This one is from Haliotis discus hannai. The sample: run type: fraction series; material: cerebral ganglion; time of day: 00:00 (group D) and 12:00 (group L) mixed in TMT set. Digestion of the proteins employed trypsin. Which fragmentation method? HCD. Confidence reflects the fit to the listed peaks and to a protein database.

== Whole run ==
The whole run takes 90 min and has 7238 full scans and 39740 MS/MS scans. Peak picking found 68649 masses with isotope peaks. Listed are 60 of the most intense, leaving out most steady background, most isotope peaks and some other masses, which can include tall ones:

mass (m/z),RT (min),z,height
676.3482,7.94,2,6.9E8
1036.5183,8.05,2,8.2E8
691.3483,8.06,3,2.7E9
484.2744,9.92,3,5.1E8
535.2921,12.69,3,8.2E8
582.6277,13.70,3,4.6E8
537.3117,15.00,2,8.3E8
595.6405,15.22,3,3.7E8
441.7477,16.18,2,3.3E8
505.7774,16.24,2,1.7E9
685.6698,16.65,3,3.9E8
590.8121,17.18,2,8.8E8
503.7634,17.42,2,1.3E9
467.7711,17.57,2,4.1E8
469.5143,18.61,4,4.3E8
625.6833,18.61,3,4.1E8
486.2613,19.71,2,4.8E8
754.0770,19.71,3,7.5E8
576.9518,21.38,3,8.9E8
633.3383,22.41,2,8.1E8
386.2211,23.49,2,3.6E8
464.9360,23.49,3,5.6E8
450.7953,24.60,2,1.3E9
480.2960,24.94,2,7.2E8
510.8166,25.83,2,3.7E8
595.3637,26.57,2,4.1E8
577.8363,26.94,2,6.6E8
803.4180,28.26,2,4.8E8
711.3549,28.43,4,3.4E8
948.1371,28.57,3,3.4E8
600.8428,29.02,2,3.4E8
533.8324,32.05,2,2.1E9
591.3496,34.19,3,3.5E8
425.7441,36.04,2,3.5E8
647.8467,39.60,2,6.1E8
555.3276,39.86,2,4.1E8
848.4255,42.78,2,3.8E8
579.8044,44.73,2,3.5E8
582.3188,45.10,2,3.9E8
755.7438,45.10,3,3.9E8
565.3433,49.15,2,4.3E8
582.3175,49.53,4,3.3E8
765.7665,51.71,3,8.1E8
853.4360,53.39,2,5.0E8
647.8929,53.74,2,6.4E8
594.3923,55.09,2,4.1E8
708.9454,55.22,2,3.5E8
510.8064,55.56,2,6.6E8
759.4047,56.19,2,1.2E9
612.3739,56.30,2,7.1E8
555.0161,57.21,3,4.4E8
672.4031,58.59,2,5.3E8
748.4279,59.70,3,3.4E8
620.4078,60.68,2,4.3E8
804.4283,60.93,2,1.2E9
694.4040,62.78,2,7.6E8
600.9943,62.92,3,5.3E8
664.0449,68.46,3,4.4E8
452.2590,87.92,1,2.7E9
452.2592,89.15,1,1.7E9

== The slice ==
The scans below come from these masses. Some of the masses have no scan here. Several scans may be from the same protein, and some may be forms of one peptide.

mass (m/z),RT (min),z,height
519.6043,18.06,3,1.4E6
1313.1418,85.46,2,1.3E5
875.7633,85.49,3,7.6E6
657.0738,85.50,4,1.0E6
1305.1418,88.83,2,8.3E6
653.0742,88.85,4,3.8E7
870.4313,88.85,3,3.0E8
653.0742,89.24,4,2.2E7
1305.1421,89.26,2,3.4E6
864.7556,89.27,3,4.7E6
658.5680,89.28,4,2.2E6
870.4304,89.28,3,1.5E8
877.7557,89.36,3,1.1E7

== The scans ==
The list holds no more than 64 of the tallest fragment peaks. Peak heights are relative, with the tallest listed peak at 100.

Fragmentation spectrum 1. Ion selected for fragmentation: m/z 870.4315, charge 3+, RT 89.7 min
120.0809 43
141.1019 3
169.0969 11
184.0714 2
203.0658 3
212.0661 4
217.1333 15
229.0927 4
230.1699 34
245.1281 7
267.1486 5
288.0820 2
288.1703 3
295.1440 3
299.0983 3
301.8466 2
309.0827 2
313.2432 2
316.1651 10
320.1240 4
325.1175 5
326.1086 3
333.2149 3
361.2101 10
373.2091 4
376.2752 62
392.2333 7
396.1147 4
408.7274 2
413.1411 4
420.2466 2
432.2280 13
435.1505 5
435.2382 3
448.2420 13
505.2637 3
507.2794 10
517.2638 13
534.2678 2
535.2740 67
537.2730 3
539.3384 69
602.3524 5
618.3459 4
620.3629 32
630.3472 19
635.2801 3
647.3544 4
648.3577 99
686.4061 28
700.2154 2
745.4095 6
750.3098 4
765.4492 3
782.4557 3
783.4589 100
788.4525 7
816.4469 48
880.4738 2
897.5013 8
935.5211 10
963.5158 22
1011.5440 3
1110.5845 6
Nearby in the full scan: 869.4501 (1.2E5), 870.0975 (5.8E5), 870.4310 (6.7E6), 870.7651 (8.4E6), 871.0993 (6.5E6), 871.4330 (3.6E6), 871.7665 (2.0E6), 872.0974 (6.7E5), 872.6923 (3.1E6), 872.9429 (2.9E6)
Plausible peptides:
* [TMT6plex]-MSSIPAFFGDDSNNNPFYK[TMT6plex], probability 99%
Protein: Hemocyanin type 1 (A0A7R6RYX0, Haliotis discus)
Peak identities: 120.0809 (imm. F) | 141.1019 (int(PA-CO)) | 169.0969 (int(PA)) | 203.0658 (int(DS)) | 217.1333 (int(PF-CO)) | 229.0927 (int(NN)) | 230.1699 (intact tag) | 245.1281 (int(PF)) | 267.1486 (int(FF-CO)) | 288.0820 (int(GDD)) | 295.1440 (int(FF)) | 316.1651 (int(PAF)) | 320.1240 (int(FGD)) | 333.2149 (a1) | 361.2101 (b1) | 376.2752 (y1) | 392.2333 (y4++) | 420.2466 (a2) | 435.1505 (int(FGDD)) | 448.2420 (b2) | 507.2794 (a3) | 517.2638 (b3-H2O) | 535.2740 (b3) | 539.3384 (y2) | 620.3629 (a4) | 630.3472 (b4-H2O) | 635.2801 (int(PAFFGD)) | 648.3577 (b4) | 686.4061 (y3) | 745.4095 (b5) | 765.4492 (y4-H2O) | 783.4589 (y4) | 788.4525 (a6) | 816.4469 (b6) | 880.4738 (y5-NH3) | 897.5013 (y5) | 935.5211 (a7) | 963.5158 (b7) | 1011.5440 (y6) | 1110.5845 (b8)

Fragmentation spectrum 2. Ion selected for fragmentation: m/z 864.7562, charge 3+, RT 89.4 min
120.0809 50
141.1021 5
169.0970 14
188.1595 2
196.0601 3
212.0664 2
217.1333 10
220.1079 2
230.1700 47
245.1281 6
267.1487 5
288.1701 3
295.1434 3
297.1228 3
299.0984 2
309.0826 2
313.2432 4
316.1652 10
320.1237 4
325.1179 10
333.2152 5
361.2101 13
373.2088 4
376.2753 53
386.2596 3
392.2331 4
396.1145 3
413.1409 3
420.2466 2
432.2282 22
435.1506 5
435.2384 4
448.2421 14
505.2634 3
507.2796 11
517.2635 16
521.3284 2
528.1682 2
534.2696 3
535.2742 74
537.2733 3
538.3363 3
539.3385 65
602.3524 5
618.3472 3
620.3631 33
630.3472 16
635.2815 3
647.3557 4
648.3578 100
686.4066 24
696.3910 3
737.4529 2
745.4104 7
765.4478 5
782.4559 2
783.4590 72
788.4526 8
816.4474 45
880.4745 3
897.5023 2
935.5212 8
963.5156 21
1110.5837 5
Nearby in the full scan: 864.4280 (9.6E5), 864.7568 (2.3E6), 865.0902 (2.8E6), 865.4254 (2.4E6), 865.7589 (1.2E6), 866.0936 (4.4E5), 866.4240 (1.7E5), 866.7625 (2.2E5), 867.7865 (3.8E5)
Plausible peptides:
* [TMT6plex]-MSSIPAFFGDDSN[Ammonia-loss]NNPFYK[TMT6plex], probability 35%
* [TMT6plex]-MSSIPAFFGDDSNN[Ammonia-loss]NPFYK[TMT6plex], probability 35%
The peaks do not settle the modification site.
Protein: Hemocyanin type 1 (A0A7R6RYX0, Haliotis discus), if the peptide is right
Peak identities for the leading candidate: 120.0809 (imm. F) | 141.1021 (int(PA-CO)) | 169.0970 (int(PA)) | 212.0664 (int(N[Ammonia-loss]N)) | 217.1333 (int(PF-CO)) | 230.1700 (intact tag) | 245.1281 (int(PF)) | 267.1487 (int(FF-CO)) | 295.1434 (int(FF)) | 299.0984 (int(SN[Ammonia-loss]N)) | 316.1652 (int(PAF)) | 320.1237 (int(FGD)) | 333.2152 (a1) | 361.2101 (b1) | 376.2753 (y1) | 392.2331 (y4++) | 413.1409 (int(SN[Ammonia-loss]NN)) | 420.2466 (a2) | 435.1506 (int(FGDD)) | 448.2421 (b2) | 507.2796 (a3) | 517.2635 (b3-H2O) | 521.3284 (y2-H2O) | 535.2742 (b3) | 539.3385 (y2) | 620.3631 (a4) | 630.3472 (b4-H2O) | 635.2815 (int(PAFFGD)) | 648.3578 (b4) | 686.4066 (y3) | 745.4104 (b5) | 765.4478 (y4-H2O) | 783.4590 (y4) | 788.4526 (a6) | 816.4474 (b6) | 880.4745 (y5-NH3) | 897.5023 (y5) | 935.5212 (a7) | 963.5156 (b7) | 1110.5837 (b8)

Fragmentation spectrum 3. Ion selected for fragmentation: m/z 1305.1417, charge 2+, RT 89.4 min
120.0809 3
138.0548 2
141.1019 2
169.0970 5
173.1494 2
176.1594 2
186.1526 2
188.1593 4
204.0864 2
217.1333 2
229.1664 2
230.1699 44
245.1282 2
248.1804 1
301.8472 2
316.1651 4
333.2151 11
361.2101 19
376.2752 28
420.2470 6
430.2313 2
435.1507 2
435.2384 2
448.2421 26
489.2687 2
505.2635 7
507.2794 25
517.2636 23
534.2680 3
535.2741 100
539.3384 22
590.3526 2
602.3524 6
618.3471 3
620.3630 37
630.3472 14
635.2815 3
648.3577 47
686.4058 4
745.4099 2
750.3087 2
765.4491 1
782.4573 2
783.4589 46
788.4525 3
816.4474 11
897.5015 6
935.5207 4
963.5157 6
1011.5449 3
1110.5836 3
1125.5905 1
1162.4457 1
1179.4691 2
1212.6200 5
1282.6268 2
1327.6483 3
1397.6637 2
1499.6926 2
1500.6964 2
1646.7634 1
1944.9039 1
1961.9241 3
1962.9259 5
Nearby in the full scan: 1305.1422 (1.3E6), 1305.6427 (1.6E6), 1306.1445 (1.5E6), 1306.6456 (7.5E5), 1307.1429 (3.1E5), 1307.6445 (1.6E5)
The same neutral mass as scan 1, at another charge and at about the same time. Shared peaks include scan 1's b7, b8, y1, y2, y3, y4, y5 and y6.
Plausible peptides:
* [TMT6plex]-MSSIPAFFGDDSNNNPFYK[TMT6plex], probability 99%
Protein: Hemocyanin type 1 (A0A7R6RYX0, Haliotis discus)
Peak identities: 120.0809 (imm. F) | 141.1019 (int(PA-CO)) | 169.0970 (int(PA)) | 217.1333 (int(PF-CO)) | 230.1699 (intact tag) | 245.1282 (int(PF)) | 316.1651 (int(PAF)) | 333.2151 (a1) | 361.2101 (b1) | 376.2752 (y1) | 420.2470 (a2) | 430.2313 (b2-H2O) | 435.1507 (int(FGDD)) | 448.2421 (b2) | 507.2794 (a3) | 517.2636 (b3-H2O) | 535.2741 (b3) | 539.3384 (y2) | 620.3630 (a4) | 630.3472 (b4-H2O) | 635.2815 (int(PAFFGD)) | 648.3577 (b4) | 686.4058 (y3) | 745.4099 (b5) | 765.4491 (y4-H2O) | 783.4589 (y4) | 788.4525 (a6) | 816.4474 (b6) | 897.5015 (y5) | 935.5207 (a7) | 963.5157 (b7) | 1011.5449 (y6) | 1110.5836 (b8) | 1125.5905 (y7) | 1212.6200 (y8) | 1282.6268 (b10) | 1327.6483 (y9) | 1397.6637 (b11) | 1499.6926 (y11) | 1500.6964 (y11 13C) | 1646.7634 (y12) | 1944.9039 (y15-NH3) | 1961.9241 (y15) | 1962.9259 (y15 13C)

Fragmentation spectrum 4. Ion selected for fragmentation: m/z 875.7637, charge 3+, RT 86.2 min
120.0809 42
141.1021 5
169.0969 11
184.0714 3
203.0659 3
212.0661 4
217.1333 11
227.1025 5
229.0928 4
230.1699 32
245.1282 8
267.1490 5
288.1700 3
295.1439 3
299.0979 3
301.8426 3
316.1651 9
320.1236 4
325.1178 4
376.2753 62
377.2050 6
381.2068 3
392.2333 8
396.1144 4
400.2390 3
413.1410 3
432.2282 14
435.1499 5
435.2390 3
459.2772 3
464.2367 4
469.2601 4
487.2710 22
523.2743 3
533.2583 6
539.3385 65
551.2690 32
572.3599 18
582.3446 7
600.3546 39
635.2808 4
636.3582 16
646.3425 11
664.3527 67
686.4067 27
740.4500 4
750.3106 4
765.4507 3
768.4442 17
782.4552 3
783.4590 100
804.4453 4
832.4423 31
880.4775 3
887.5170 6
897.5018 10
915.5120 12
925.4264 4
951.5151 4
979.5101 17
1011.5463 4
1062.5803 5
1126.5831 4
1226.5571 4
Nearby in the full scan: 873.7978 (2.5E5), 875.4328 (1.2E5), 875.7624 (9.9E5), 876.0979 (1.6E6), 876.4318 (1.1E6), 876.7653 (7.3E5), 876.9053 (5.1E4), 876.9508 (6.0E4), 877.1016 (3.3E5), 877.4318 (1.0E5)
Compared with scan 1, the neutral mass is about 16.00 Da heavier. Recurring here: scan 1's y1, y2, y3, y4, y4++, y5 and y6. Moved by the same mass: that scan's b1 to 377.2050, b2 to 464.2367, b3 to 551.2690, b4 to 664.3527, b6 to 832.4423.
Plausible peptides:
* [TMT6plex]-M[Oxidation]SSIPAFFGDDSNNNPFYK[TMT6plex], probability 99%
Protein: Hemocyanin type 1 (A0A7R6RYX0, Haliotis discus)
Peak identities: 120.0809 (imm. F) | 141.1021 (int(PA-CO)) | 169.0969 (int(PA)) | 203.0659 (int(DS)) | 217.1333 (int(PF-CO)) | 229.0928 (int(NN)) | 230.1699 (intact tag) | 245.1282 (int(PF)) | 267.1490 (int(FF-CO)) | 295.1439 (int(FF)) | 316.1651 (int(PAF)) | 320.1236 (int(FGD)) | 376.2753 (y1) | 377.2050 (b1) | 392.2333 (y4++) | 400.2390 (b2-CH4SO) | 435.1499 (int(FGDD)) | 464.2367 (b2) | 487.2710 (b3-CH4SO) | 523.2743 (a3) | 533.2583 (b3-H2O) | 539.3385 (y2) | 551.2690 (b3) | 600.3546 (b4-CH4SO) | 635.2808 (int(PAFFGD)) | 636.3582 (a4) | 646.3425 (b4-H2O) | 664.3527 (b4) | 686.4067 (y3) | 765.4507 (y4-H2O) | 768.4442 (b6-CH4SO) | 783.4590 (y4) | 804.4453 (a6) | 832.4423 (b6) | 880.4775 (y5-NH3) | 897.5018 (y5) | 915.5120 (b7-CH4SO) | 951.5151 (a7) | 979.5101 (b7) | 1011.5463 (y6) | 1062.5803 (b8-CH4SO) | 1126.5831 (b8)

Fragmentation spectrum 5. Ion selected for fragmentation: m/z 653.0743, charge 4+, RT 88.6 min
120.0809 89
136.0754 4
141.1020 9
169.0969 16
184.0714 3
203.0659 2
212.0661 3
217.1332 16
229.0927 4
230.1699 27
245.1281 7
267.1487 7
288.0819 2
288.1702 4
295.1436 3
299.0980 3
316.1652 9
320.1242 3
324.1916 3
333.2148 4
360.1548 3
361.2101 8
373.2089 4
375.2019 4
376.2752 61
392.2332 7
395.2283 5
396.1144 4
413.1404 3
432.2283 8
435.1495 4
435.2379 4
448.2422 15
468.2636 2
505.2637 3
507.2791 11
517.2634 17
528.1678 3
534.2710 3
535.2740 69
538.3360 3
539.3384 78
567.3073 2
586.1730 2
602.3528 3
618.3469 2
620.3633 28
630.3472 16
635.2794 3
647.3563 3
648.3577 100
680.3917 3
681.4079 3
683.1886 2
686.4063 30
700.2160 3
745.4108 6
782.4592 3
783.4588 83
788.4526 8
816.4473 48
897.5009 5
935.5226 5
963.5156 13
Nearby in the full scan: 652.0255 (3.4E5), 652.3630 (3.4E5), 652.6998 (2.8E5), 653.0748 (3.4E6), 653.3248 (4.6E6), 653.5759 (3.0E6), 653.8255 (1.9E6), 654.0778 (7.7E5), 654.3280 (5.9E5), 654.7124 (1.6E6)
Same neutral mass as scan 3, at another charge. Shared peaks include scan 3's b5, b6, b7, y1, y2, y3, y4 and y5.
Plausible peptides:
* [TMT6plex]-MSSIPAFFGDDSNNNPFYK[TMT6plex], probability 99%
Protein: Hemocyanin type 1 (A0A7R6RYX0, Haliotis discus)
Peak identities: 120.0809 (imm. F) | 136.0754 (imm. Y) | 141.1020 (int(PA-CO)) | 169.0969 (int(PA)) | 203.0659 (int(DS)) | 217.1332 (int(PF-CO)) | 229.0927 (int(NN)) | 230.1699 (intact tag) | 245.1281 (int(PF)) | 267.1487 (int(FF-CO)) | 288.0819 (int(GDD)) | 295.1436 (int(FF)) | 316.1652 (int(PAF)) | 320.1242 (int(FGD)) | 333.2148 (a1) | 361.2101 (b1) | 376.2752 (y1) | 392.2332 (y4++) | 435.1495 (int(FGDD)) | 448.2422 (b2) | 507.2791 (a3) | 517.2634 (b3-H2O) | 535.2740 (b3) | 539.3384 (y2) | 620.3633 (a4) | 630.3472 (b4-H2O) | 635.2794 (int(PAFFGD)) | 648.3577 (b4) | 686.4063 (y3) | 745.4108 (b5) | 783.4588 (y4) | 788.4526 (a6) | 816.4473 (b6) | 897.5009 (y5) | 935.5226 (a7) | 963.5156 (b7)

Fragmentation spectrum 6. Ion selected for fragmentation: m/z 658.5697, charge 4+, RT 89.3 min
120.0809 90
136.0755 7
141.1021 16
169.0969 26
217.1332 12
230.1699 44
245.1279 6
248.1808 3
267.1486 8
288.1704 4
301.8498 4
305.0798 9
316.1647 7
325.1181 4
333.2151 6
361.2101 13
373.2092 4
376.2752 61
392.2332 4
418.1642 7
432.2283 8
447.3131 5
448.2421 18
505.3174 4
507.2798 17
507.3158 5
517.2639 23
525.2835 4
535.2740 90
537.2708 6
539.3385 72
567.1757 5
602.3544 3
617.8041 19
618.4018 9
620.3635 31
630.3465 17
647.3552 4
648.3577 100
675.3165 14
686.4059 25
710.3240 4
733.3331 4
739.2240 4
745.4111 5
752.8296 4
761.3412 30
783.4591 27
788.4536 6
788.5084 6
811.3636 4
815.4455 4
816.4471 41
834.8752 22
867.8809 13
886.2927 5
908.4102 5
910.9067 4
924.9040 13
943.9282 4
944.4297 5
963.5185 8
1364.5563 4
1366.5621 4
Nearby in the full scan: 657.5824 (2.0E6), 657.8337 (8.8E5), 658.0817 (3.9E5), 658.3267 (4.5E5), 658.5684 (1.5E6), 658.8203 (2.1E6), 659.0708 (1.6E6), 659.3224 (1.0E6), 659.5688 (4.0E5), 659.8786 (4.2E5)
Against scan 1, this peptide measures about 21.98 Da heavier. Recurring here: scan 1's b5, b6, b7, y1, y2, y3, y4 and y4++.
Plausible peptides:
* [TMT6plex]-MSSIPAFFGDDSNNNPFYK[TMT6plex], carrying a sodium ion in place of a proton (+21.982 Da) at an undetermined site, probability 90%
Protein: Hemocyanin type 1 (A0A7R6RYX0, Haliotis discus)
Peak identities: 120.0809 (imm. F) | 136.0755 (imm. Y) | 141.1021 (int(PA-CO)) | 169.0969 (int(PA)) | 217.1332 (int(PF-CO)) | 230.1699 (intact tag) | 245.1279 (int(PF)) | 316.1647 (int(PAF)) | 333.2151 (a1) | 361.2101 (b1) | 376.2752 (y1) | 392.2332 (y4++) | 448.2421 (b2) | 507.2798 (a3) | 517.2639 (b3-H2O) | 535.2740 (b3) | 539.3385 (y2) | 620.3635 (a4) | 630.3465 (b4-H2O) | 648.3577 (b4) | 675.3165 (y9++) | 686.4059 (y3) | 745.4111 (b5) | 752.8296 (y11-NH3++) | 761.3412 (y11++) | 783.4591 (y4) | 788.4536 (a6) | 816.4471 (b6) | 834.8752 (y12++) | 908.4102 (y13++) | 943.9282 (y14++) | 944.4297 (y14++ 13C) | 963.5185 (b7)

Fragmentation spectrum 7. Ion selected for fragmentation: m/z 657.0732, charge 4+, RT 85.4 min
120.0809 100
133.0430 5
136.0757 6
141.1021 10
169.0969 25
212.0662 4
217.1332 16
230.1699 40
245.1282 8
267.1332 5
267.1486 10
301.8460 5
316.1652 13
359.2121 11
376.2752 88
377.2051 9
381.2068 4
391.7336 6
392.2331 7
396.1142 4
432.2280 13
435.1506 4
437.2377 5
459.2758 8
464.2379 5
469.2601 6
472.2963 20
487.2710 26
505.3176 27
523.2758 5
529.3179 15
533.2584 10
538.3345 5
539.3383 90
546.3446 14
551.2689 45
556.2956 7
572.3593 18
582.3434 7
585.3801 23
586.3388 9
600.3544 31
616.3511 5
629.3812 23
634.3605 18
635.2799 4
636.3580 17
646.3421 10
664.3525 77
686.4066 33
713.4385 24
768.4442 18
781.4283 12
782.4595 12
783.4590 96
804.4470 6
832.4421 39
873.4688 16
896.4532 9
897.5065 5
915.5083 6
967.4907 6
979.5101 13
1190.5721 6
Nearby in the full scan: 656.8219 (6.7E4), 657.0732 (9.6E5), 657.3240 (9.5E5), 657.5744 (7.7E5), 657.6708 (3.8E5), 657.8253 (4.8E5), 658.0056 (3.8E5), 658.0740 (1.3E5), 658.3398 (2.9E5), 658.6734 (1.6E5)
Same neutral mass as scan 4, in a different charge state. The peaks in common include that scan's b6, b7, y1, y2, y3, y4, y4++ and y5.
Plausible peptides:
* [TMT6plex]-M[Oxidation]SSIPAFFGDDSNNNPFYK[TMT6plex], probability 99%
Protein: Hemocyanin type 1 (A0A7R6RYX0, Haliotis discus)
Peak identities: 120.0809 (imm. F) | 136.0757 (imm. Y) | 141.1021 (int(PA-CO)) | 169.0969 (int(PA)) | 217.1332 (int(PF-CO)) | 230.1699 (intact tag) | 245.1282 (int(PF)) | 316.1652 (int(PAF)) | 376.2752 (y1) | 377.2051 (b1) | 392.2331 (y4++) | 435.1506 (int(FGDD)) | 464.2379 (b2) | 487.2710 (b3-CH4SO) | 523.2758 (a3) | 533.2584 (b3-H2O) | 539.3383 (y2) | 551.2689 (b3) | 600.3544 (b4-CH4SO) | 635.2799 (int(PAFFGD)) | 636.3580 (a4) | 646.3421 (b4-H2O) | 664.3525 (b4) | 686.4066 (y3) | 768.4442 (b6-CH4SO) | 783.4590 (y4) | 804.4470 (a6) | 832.4421 (b6) | 897.5065 (y5) | 915.5083 (b7-CH4SO) | 979.5101 (b7)

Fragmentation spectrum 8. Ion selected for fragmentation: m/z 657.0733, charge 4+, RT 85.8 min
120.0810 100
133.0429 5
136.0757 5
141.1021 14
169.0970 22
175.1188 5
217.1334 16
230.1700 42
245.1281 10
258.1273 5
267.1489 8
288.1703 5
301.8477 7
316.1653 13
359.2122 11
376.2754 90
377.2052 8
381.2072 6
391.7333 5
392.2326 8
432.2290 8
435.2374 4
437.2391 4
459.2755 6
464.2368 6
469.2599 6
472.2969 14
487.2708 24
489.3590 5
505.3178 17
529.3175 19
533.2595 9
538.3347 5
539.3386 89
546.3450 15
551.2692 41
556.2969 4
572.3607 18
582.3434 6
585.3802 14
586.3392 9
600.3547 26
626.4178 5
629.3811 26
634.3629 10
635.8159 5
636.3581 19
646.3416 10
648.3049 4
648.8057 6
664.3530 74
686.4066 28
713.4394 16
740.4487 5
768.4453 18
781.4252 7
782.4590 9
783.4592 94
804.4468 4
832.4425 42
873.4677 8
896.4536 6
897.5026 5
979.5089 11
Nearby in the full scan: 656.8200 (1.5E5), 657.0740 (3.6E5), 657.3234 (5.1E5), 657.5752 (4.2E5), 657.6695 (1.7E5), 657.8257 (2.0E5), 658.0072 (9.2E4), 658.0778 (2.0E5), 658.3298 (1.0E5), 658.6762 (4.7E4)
The same precursor as scan 7 and at about the same time. The peaks in common include that scan's b6, b7, y1, y2, y3, y4, y4++ and y5.
Plausible peptides:
* [TMT6plex]-M[Oxidation]SSIPAFFGDDSNNNPFYK[TMT6plex], probability 99%
Protein: Hemocyanin type 1 (A0A7R6RYX0, Haliotis discus)
Peak identities: 120.0810 (imm. F) | 136.0757 (imm. Y) | 141.1021 (int(PA-CO)) | 169.0970 (int(PA)) | 217.1334 (int(PF-CO)) | 230.1700 (intact tag) | 245.1281 (int(PF)) | 316.1653 (int(PAF)) | 376.2754 (y1) | 377.2052 (b1) | 392.2326 (y4++) | 464.2368 (b2) | 487.2708 (b3-CH4SO) | 533.2595 (b3-H2O) | 539.3386 (y2) | 551.2692 (b3) | 600.3547 (b4-CH4SO) | 636.3581 (a4) | 646.3416 (b4-H2O) | 664.3530 (b4) | 686.4066 (y3) | 768.4453 (b6-CH4SO) | 783.4592 (y4) | 804.4468 (a6) | 832.4425 (b6) | 897.5026 (y5) | 979.5089 (b7)

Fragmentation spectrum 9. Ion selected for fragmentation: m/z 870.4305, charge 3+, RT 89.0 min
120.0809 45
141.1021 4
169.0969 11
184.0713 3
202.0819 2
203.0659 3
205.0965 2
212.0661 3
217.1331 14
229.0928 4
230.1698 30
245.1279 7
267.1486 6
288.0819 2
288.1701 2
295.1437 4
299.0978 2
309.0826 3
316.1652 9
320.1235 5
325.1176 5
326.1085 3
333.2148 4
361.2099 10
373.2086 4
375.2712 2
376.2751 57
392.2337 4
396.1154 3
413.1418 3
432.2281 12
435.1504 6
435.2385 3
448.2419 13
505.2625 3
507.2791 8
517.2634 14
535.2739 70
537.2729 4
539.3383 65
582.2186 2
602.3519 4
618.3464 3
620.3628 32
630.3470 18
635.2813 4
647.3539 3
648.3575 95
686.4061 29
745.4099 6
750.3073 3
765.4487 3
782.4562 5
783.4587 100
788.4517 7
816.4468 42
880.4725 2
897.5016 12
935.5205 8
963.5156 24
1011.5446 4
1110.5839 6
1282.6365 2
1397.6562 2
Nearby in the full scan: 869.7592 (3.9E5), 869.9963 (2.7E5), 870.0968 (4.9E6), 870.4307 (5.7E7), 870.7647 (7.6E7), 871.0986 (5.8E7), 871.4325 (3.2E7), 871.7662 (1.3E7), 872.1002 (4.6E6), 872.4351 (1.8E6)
Same neutral mass as scan 3, at another charge and at about the same time. Recurring here: that scan's b10, b11, y1, y2, y3, y4, y5 and y6.
Plausible peptides:
* [TMT6plex]-MSSIPAFFGDDSNNNPFYK[TMT6plex], probability 99%
Protein: Hemocyanin type 1 (A0A7R6RYX0, Haliotis discus)
Peak identities: 120.0809 (imm. F) | 141.1021 (int(PA-CO)) | 169.0969 (int(PA)) | 184.0713 (int(SN-H2O)) | 202.0819 (int(SN)) | 203.0659 (int(DS)) | 205.0965 (int(FG)) | 217.1331 (int(PF-CO)) | 229.0928 (int(NN)) | 230.1698 (intact tag) | 245.1279 (int(PF)) | 267.1486 (int(FF-CO)) | 288.0819 (int(GDD)) | 295.1437 (int(FF)) | 316.1652 (int(PAF)) | 320.1235 (int(FGD)) | 333.2148 (a1) | 361.2099 (b1) | 376.2751 (y1) | 392.2337 (y4++) | 435.1504 (int(FGDD)) | 448.2419 (b2) | 507.2791 (a3) | 517.2634 (b3-H2O) | 535.2739 (b3) | 539.3383 (y2) | 620.3628 (a4) | 630.3470 (b4-H2O) | 635.2813 (int(PAFFGD)) | 648.3575 (b4) | 686.4061 (y3) | 745.4099 (b5) | 765.4487 (y4-H2O) | 783.4587 (y4) | 788.4517 (a6) | 816.4468 (b6) | 880.4725 (y5-NH3) | 897.5016 (y5) | 935.5205 (a7) | 963.5156 (b7) | 1011.5446 (y6) | 1110.5839 (b8) | 1282.6365 (b10) | 1397.6562 (b11)

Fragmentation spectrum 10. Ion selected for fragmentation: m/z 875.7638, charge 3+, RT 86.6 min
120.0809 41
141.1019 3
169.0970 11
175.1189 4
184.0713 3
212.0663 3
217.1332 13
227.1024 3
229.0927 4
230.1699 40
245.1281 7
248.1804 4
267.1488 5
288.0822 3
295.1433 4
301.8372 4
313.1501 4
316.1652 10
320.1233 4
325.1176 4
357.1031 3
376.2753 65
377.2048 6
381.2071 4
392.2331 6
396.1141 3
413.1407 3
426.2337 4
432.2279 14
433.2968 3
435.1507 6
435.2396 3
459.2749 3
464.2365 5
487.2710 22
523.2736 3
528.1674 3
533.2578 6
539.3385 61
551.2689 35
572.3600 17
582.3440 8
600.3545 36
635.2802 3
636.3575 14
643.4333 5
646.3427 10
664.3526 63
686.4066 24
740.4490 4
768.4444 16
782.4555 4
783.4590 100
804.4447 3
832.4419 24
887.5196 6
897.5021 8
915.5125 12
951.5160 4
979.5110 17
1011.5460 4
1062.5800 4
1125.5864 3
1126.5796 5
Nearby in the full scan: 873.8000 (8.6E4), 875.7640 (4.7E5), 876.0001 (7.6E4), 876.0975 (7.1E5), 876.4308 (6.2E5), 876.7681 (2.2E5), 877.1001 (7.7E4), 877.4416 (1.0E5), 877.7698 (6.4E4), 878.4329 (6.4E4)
The same precursor as scan 4 and at about the same time. Shared peaks include scan 4's b8, y1, y2, y3, y4, y4++, y5 and y6.
Plausible peptides:
* [TMT6plex]-M[Oxidation]SSIPAFFGDDSNNNPFYK[TMT6plex], probability 99%
Protein: Hemocyanin type 1 (A0A7R6RYX0, Haliotis discus)
Peak identities: 120.0809 (imm. F) | 141.1019 (int(PA-CO)) | 169.0970 (int(PA)) | 217.1332 (int(PF-CO)) | 229.0927 (int(NN)) | 230.1699 (intact tag) | 245.1281 (int(PF)) | 267.1488 (int(FF-CO)) | 288.0822 (int(GDD)) | 295.1433 (int(FF)) | 316.1652 (int(PAF)) | 320.1233 (int(FGD)) | 376.2753 (y1) | 377.2048 (b1) | 392.2331 (y4++) | 435.1507 (int(FGDD)) | 464.2365 (b2) | 487.2710 (b3-CH4SO) | 523.2736 (a3) | 533.2578 (b3-H2O) | 539.3385 (y2) | 551.2689 (b3) | 600.3545 (b4-CH4SO) | 635.2802 (int(PAFFGD)) | 636.3575 (a4) | 646.3427 (b4-H2O) | 664.3526 (b4) | 686.4066 (y3) | 768.4444 (b6-CH4SO) | 783.4590 (y4) | 804.4447 (a6) | 832.4419 (b6) | 897.5021 (y5) | 915.5125 (b7-CH4SO) | 951.5160 (a7) | 979.5110 (b7) | 1011.5460 (y6) | 1062.5800 (b8-CH4SO) | 1125.5864 (y7) | 1126.5796 (b8)

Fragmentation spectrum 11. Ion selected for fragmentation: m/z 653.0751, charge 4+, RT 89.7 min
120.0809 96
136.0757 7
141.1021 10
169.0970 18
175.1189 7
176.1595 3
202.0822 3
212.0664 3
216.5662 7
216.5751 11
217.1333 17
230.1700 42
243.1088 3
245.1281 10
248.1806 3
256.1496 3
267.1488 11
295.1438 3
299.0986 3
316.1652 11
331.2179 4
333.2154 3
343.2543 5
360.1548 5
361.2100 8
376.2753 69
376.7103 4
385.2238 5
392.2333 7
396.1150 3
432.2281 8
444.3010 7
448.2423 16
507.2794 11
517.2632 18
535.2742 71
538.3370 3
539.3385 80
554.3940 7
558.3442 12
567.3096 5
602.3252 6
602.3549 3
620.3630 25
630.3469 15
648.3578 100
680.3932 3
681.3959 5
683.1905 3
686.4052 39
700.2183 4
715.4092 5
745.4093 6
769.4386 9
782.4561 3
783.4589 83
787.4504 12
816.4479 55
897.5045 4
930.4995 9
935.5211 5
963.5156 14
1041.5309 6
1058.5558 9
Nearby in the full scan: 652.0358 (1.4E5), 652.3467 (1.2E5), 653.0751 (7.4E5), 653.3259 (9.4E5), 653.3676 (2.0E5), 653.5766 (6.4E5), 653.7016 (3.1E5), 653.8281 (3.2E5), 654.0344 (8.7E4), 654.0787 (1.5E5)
The same neutral mass as scan 1, in a different charge state and at about the same time. Recurring here: scan 1's b6, b7, y1, y2, y3, y4, y4++ and y5.
Plausible peptides:
* [TMT6plex]-MSSIPAFFGDDSNNNPFYK[TMT6plex], probability 99%
Protein: Hemocyanin type 1 (A0A7R6RYX0, Haliotis discus)
Peak identities: 120.0809 (imm. F) | 136.0757 (imm. Y) | 141.1021 (int(PA-CO)) | 169.0970 (int(PA)) | 202.0822 (int(SN)) | 217.1333 (int(PF-CO)) | 230.1700 (intact tag) | 245.1281 (int(PF)) | 267.1488 (int(FF-CO)) | 295.1438 (int(FF)) | 316.1652 (int(PAF)) | 333.2154 (a1) | 361.2100 (b1) | 376.2753 (y1) | 392.2333 (y4++) | 448.2423 (b2) | 507.2794 (a3) | 517.2632 (b3-H2O) | 535.2742 (b3) | 539.3385 (y2) | 620.3630 (a4) | 630.3469 (b4-H2O) | 648.3578 (b4) | 686.4052 (y3) | 745.4093 (b5) | 783.4589 (y4) | 816.4479 (b6) | 897.5045 (y5) | 935.5211 (a7) | 963.5156 (b7)

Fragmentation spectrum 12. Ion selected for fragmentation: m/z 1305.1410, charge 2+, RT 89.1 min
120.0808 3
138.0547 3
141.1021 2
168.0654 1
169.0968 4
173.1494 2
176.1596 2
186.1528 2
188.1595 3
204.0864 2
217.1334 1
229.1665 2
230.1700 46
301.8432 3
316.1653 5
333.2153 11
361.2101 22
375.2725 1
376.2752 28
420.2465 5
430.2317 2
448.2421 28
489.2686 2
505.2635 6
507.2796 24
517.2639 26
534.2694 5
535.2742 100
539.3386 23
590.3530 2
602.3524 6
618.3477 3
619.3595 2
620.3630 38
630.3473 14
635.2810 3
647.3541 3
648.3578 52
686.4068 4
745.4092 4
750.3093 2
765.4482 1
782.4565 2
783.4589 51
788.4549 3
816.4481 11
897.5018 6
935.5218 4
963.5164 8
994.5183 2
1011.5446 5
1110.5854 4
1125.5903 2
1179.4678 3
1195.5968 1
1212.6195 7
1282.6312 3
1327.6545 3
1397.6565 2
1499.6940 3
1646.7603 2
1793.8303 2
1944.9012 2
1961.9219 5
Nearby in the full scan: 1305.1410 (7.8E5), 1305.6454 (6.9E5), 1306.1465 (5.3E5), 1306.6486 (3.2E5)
The same neutral mass as scan 5, in a different charge state and at about the same time. The peaks in common include that scan's b5, b6, b7, y1, y2, y3, y4 and y5.
Plausible peptides:
* [TMT6plex]-MSSIPAFFGDDSNNNPFYK[TMT6plex], probability 99%
Protein: Hemocyanin type 1 (A0A7R6RYX0, Haliotis discus)
Peak identities: 120.0808 (imm. F) | 141.1021 (int(PA-CO)) | 169.0968 (int(PA)) | 230.1700 (intact tag) | 316.1653 (int(PAF)) | 333.2153 (a1) | 361.2101 (b1) | 376.2752 (y1) | 420.2465 (a2) | 430.2317 (b2-H2O) | 448.2421 (b2) | 507.2796 (a3) | 517.2639 (b3-H2O) | 535.2742 (b3) | 539.3386 (y2) | 620.3630 (a4) | 630.3473 (b4-H2O) | 635.2810 (int(PAFFGD)) | 648.3578 (b4) | 686.4068 (y3) | 745.4092 (b5) | 765.4482 (y4-H2O) | 783.4589 (y4) | 788.4549 (a6) | 816.4481 (b6) | 897.5018 (y5) | 935.5218 (a7) | 963.5164 (b7) | 994.5183 (y6-NH3) | 1011.5446 (y6) | 1110.5854 (b8) | 1125.5903 (y7) | 1195.5968 (y8-NH3) | 1212.6195 (y8) | 1282.6312 (b10) | 1327.6545 (y9) | 1397.6565 (b11) | 1499.6940 (y11) | 1646.7603 (y12) | 1793.8303 (y13) | 1944.9012 (y15-NH3) | 1961.9219 (y15)

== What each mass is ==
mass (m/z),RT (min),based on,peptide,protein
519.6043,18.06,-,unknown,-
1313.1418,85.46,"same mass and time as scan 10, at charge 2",[TMT6plex]-M[Oxidation]SSIPAFFGDDSNNNPFYK[TMT6plex],Hemocyanin type 1 (A0A7R6RYX0)
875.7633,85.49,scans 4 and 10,[TMT6plex]-M[Oxidation]SSIPAFFGDDSNNNPFYK[TMT6plex],Hemocyanin type 1 (A0A7R6RYX0)
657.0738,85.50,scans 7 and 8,[TMT6plex]-M[Oxidation]SSIPAFFGDDSNNNPFYK[TMT6plex],Hemocyanin type 1 (A0A7R6RYX0)
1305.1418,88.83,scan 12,[TMT6plex]-MSSIPAFFGDDSNNNPFYK[TMT6plex],Hemocyanin type 1 (A0A7R6RYX0)
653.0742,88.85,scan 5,[TMT6plex]-MSSIPAFFGDDSNNNPFYK[TMT6plex],Hemocyanin type 1 (A0A7R6RYX0)
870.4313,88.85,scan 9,[TMT6plex]-MSSIPAFFGDDSNNNPFYK[TMT6plex],Hemocyanin type 1 (A0A7R6RYX0)
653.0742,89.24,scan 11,[TMT6plex]-MSSIPAFFGDDSNNNPFYK[TMT6plex],Hemocyanin type 1 (A0A7R6RYX0)
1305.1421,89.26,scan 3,[TMT6plex]-MSSIPAFFGDDSNNNPFYK[TMT6plex],Hemocyanin type 1 (A0A7R6RYX0)
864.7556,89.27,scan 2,[TMT6plex]-MSSIPAFFGDDSN[Ammonia-loss]NNPFYK[TMT6plex] (only a guess),"Hemocyanin type 1 (A0A7R6RYX0), if the peptide is right"
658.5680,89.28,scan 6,"[TMT6plex]-MSSIPAFFGDDSNNNPFYK[TMT6plex] plus a sodium ion in place of a proton (+21.982 Da), site not determined",Hemocyanin type 1 (A0A7R6RYX0)
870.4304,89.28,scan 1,[TMT6plex]-MSSIPAFFGDDSNNNPFYK[TMT6plex],Hemocyanin type 1 (A0A7R6RYX0)
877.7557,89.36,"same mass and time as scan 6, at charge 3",[TMT6plex]-MSSIPAFFGDDSNNNPFYK[TMT6plex] with a sodium ion in place of a proton (+21.982 Da); the site is not settled,Hemocyanin type 1 (A0A7R6RYX0)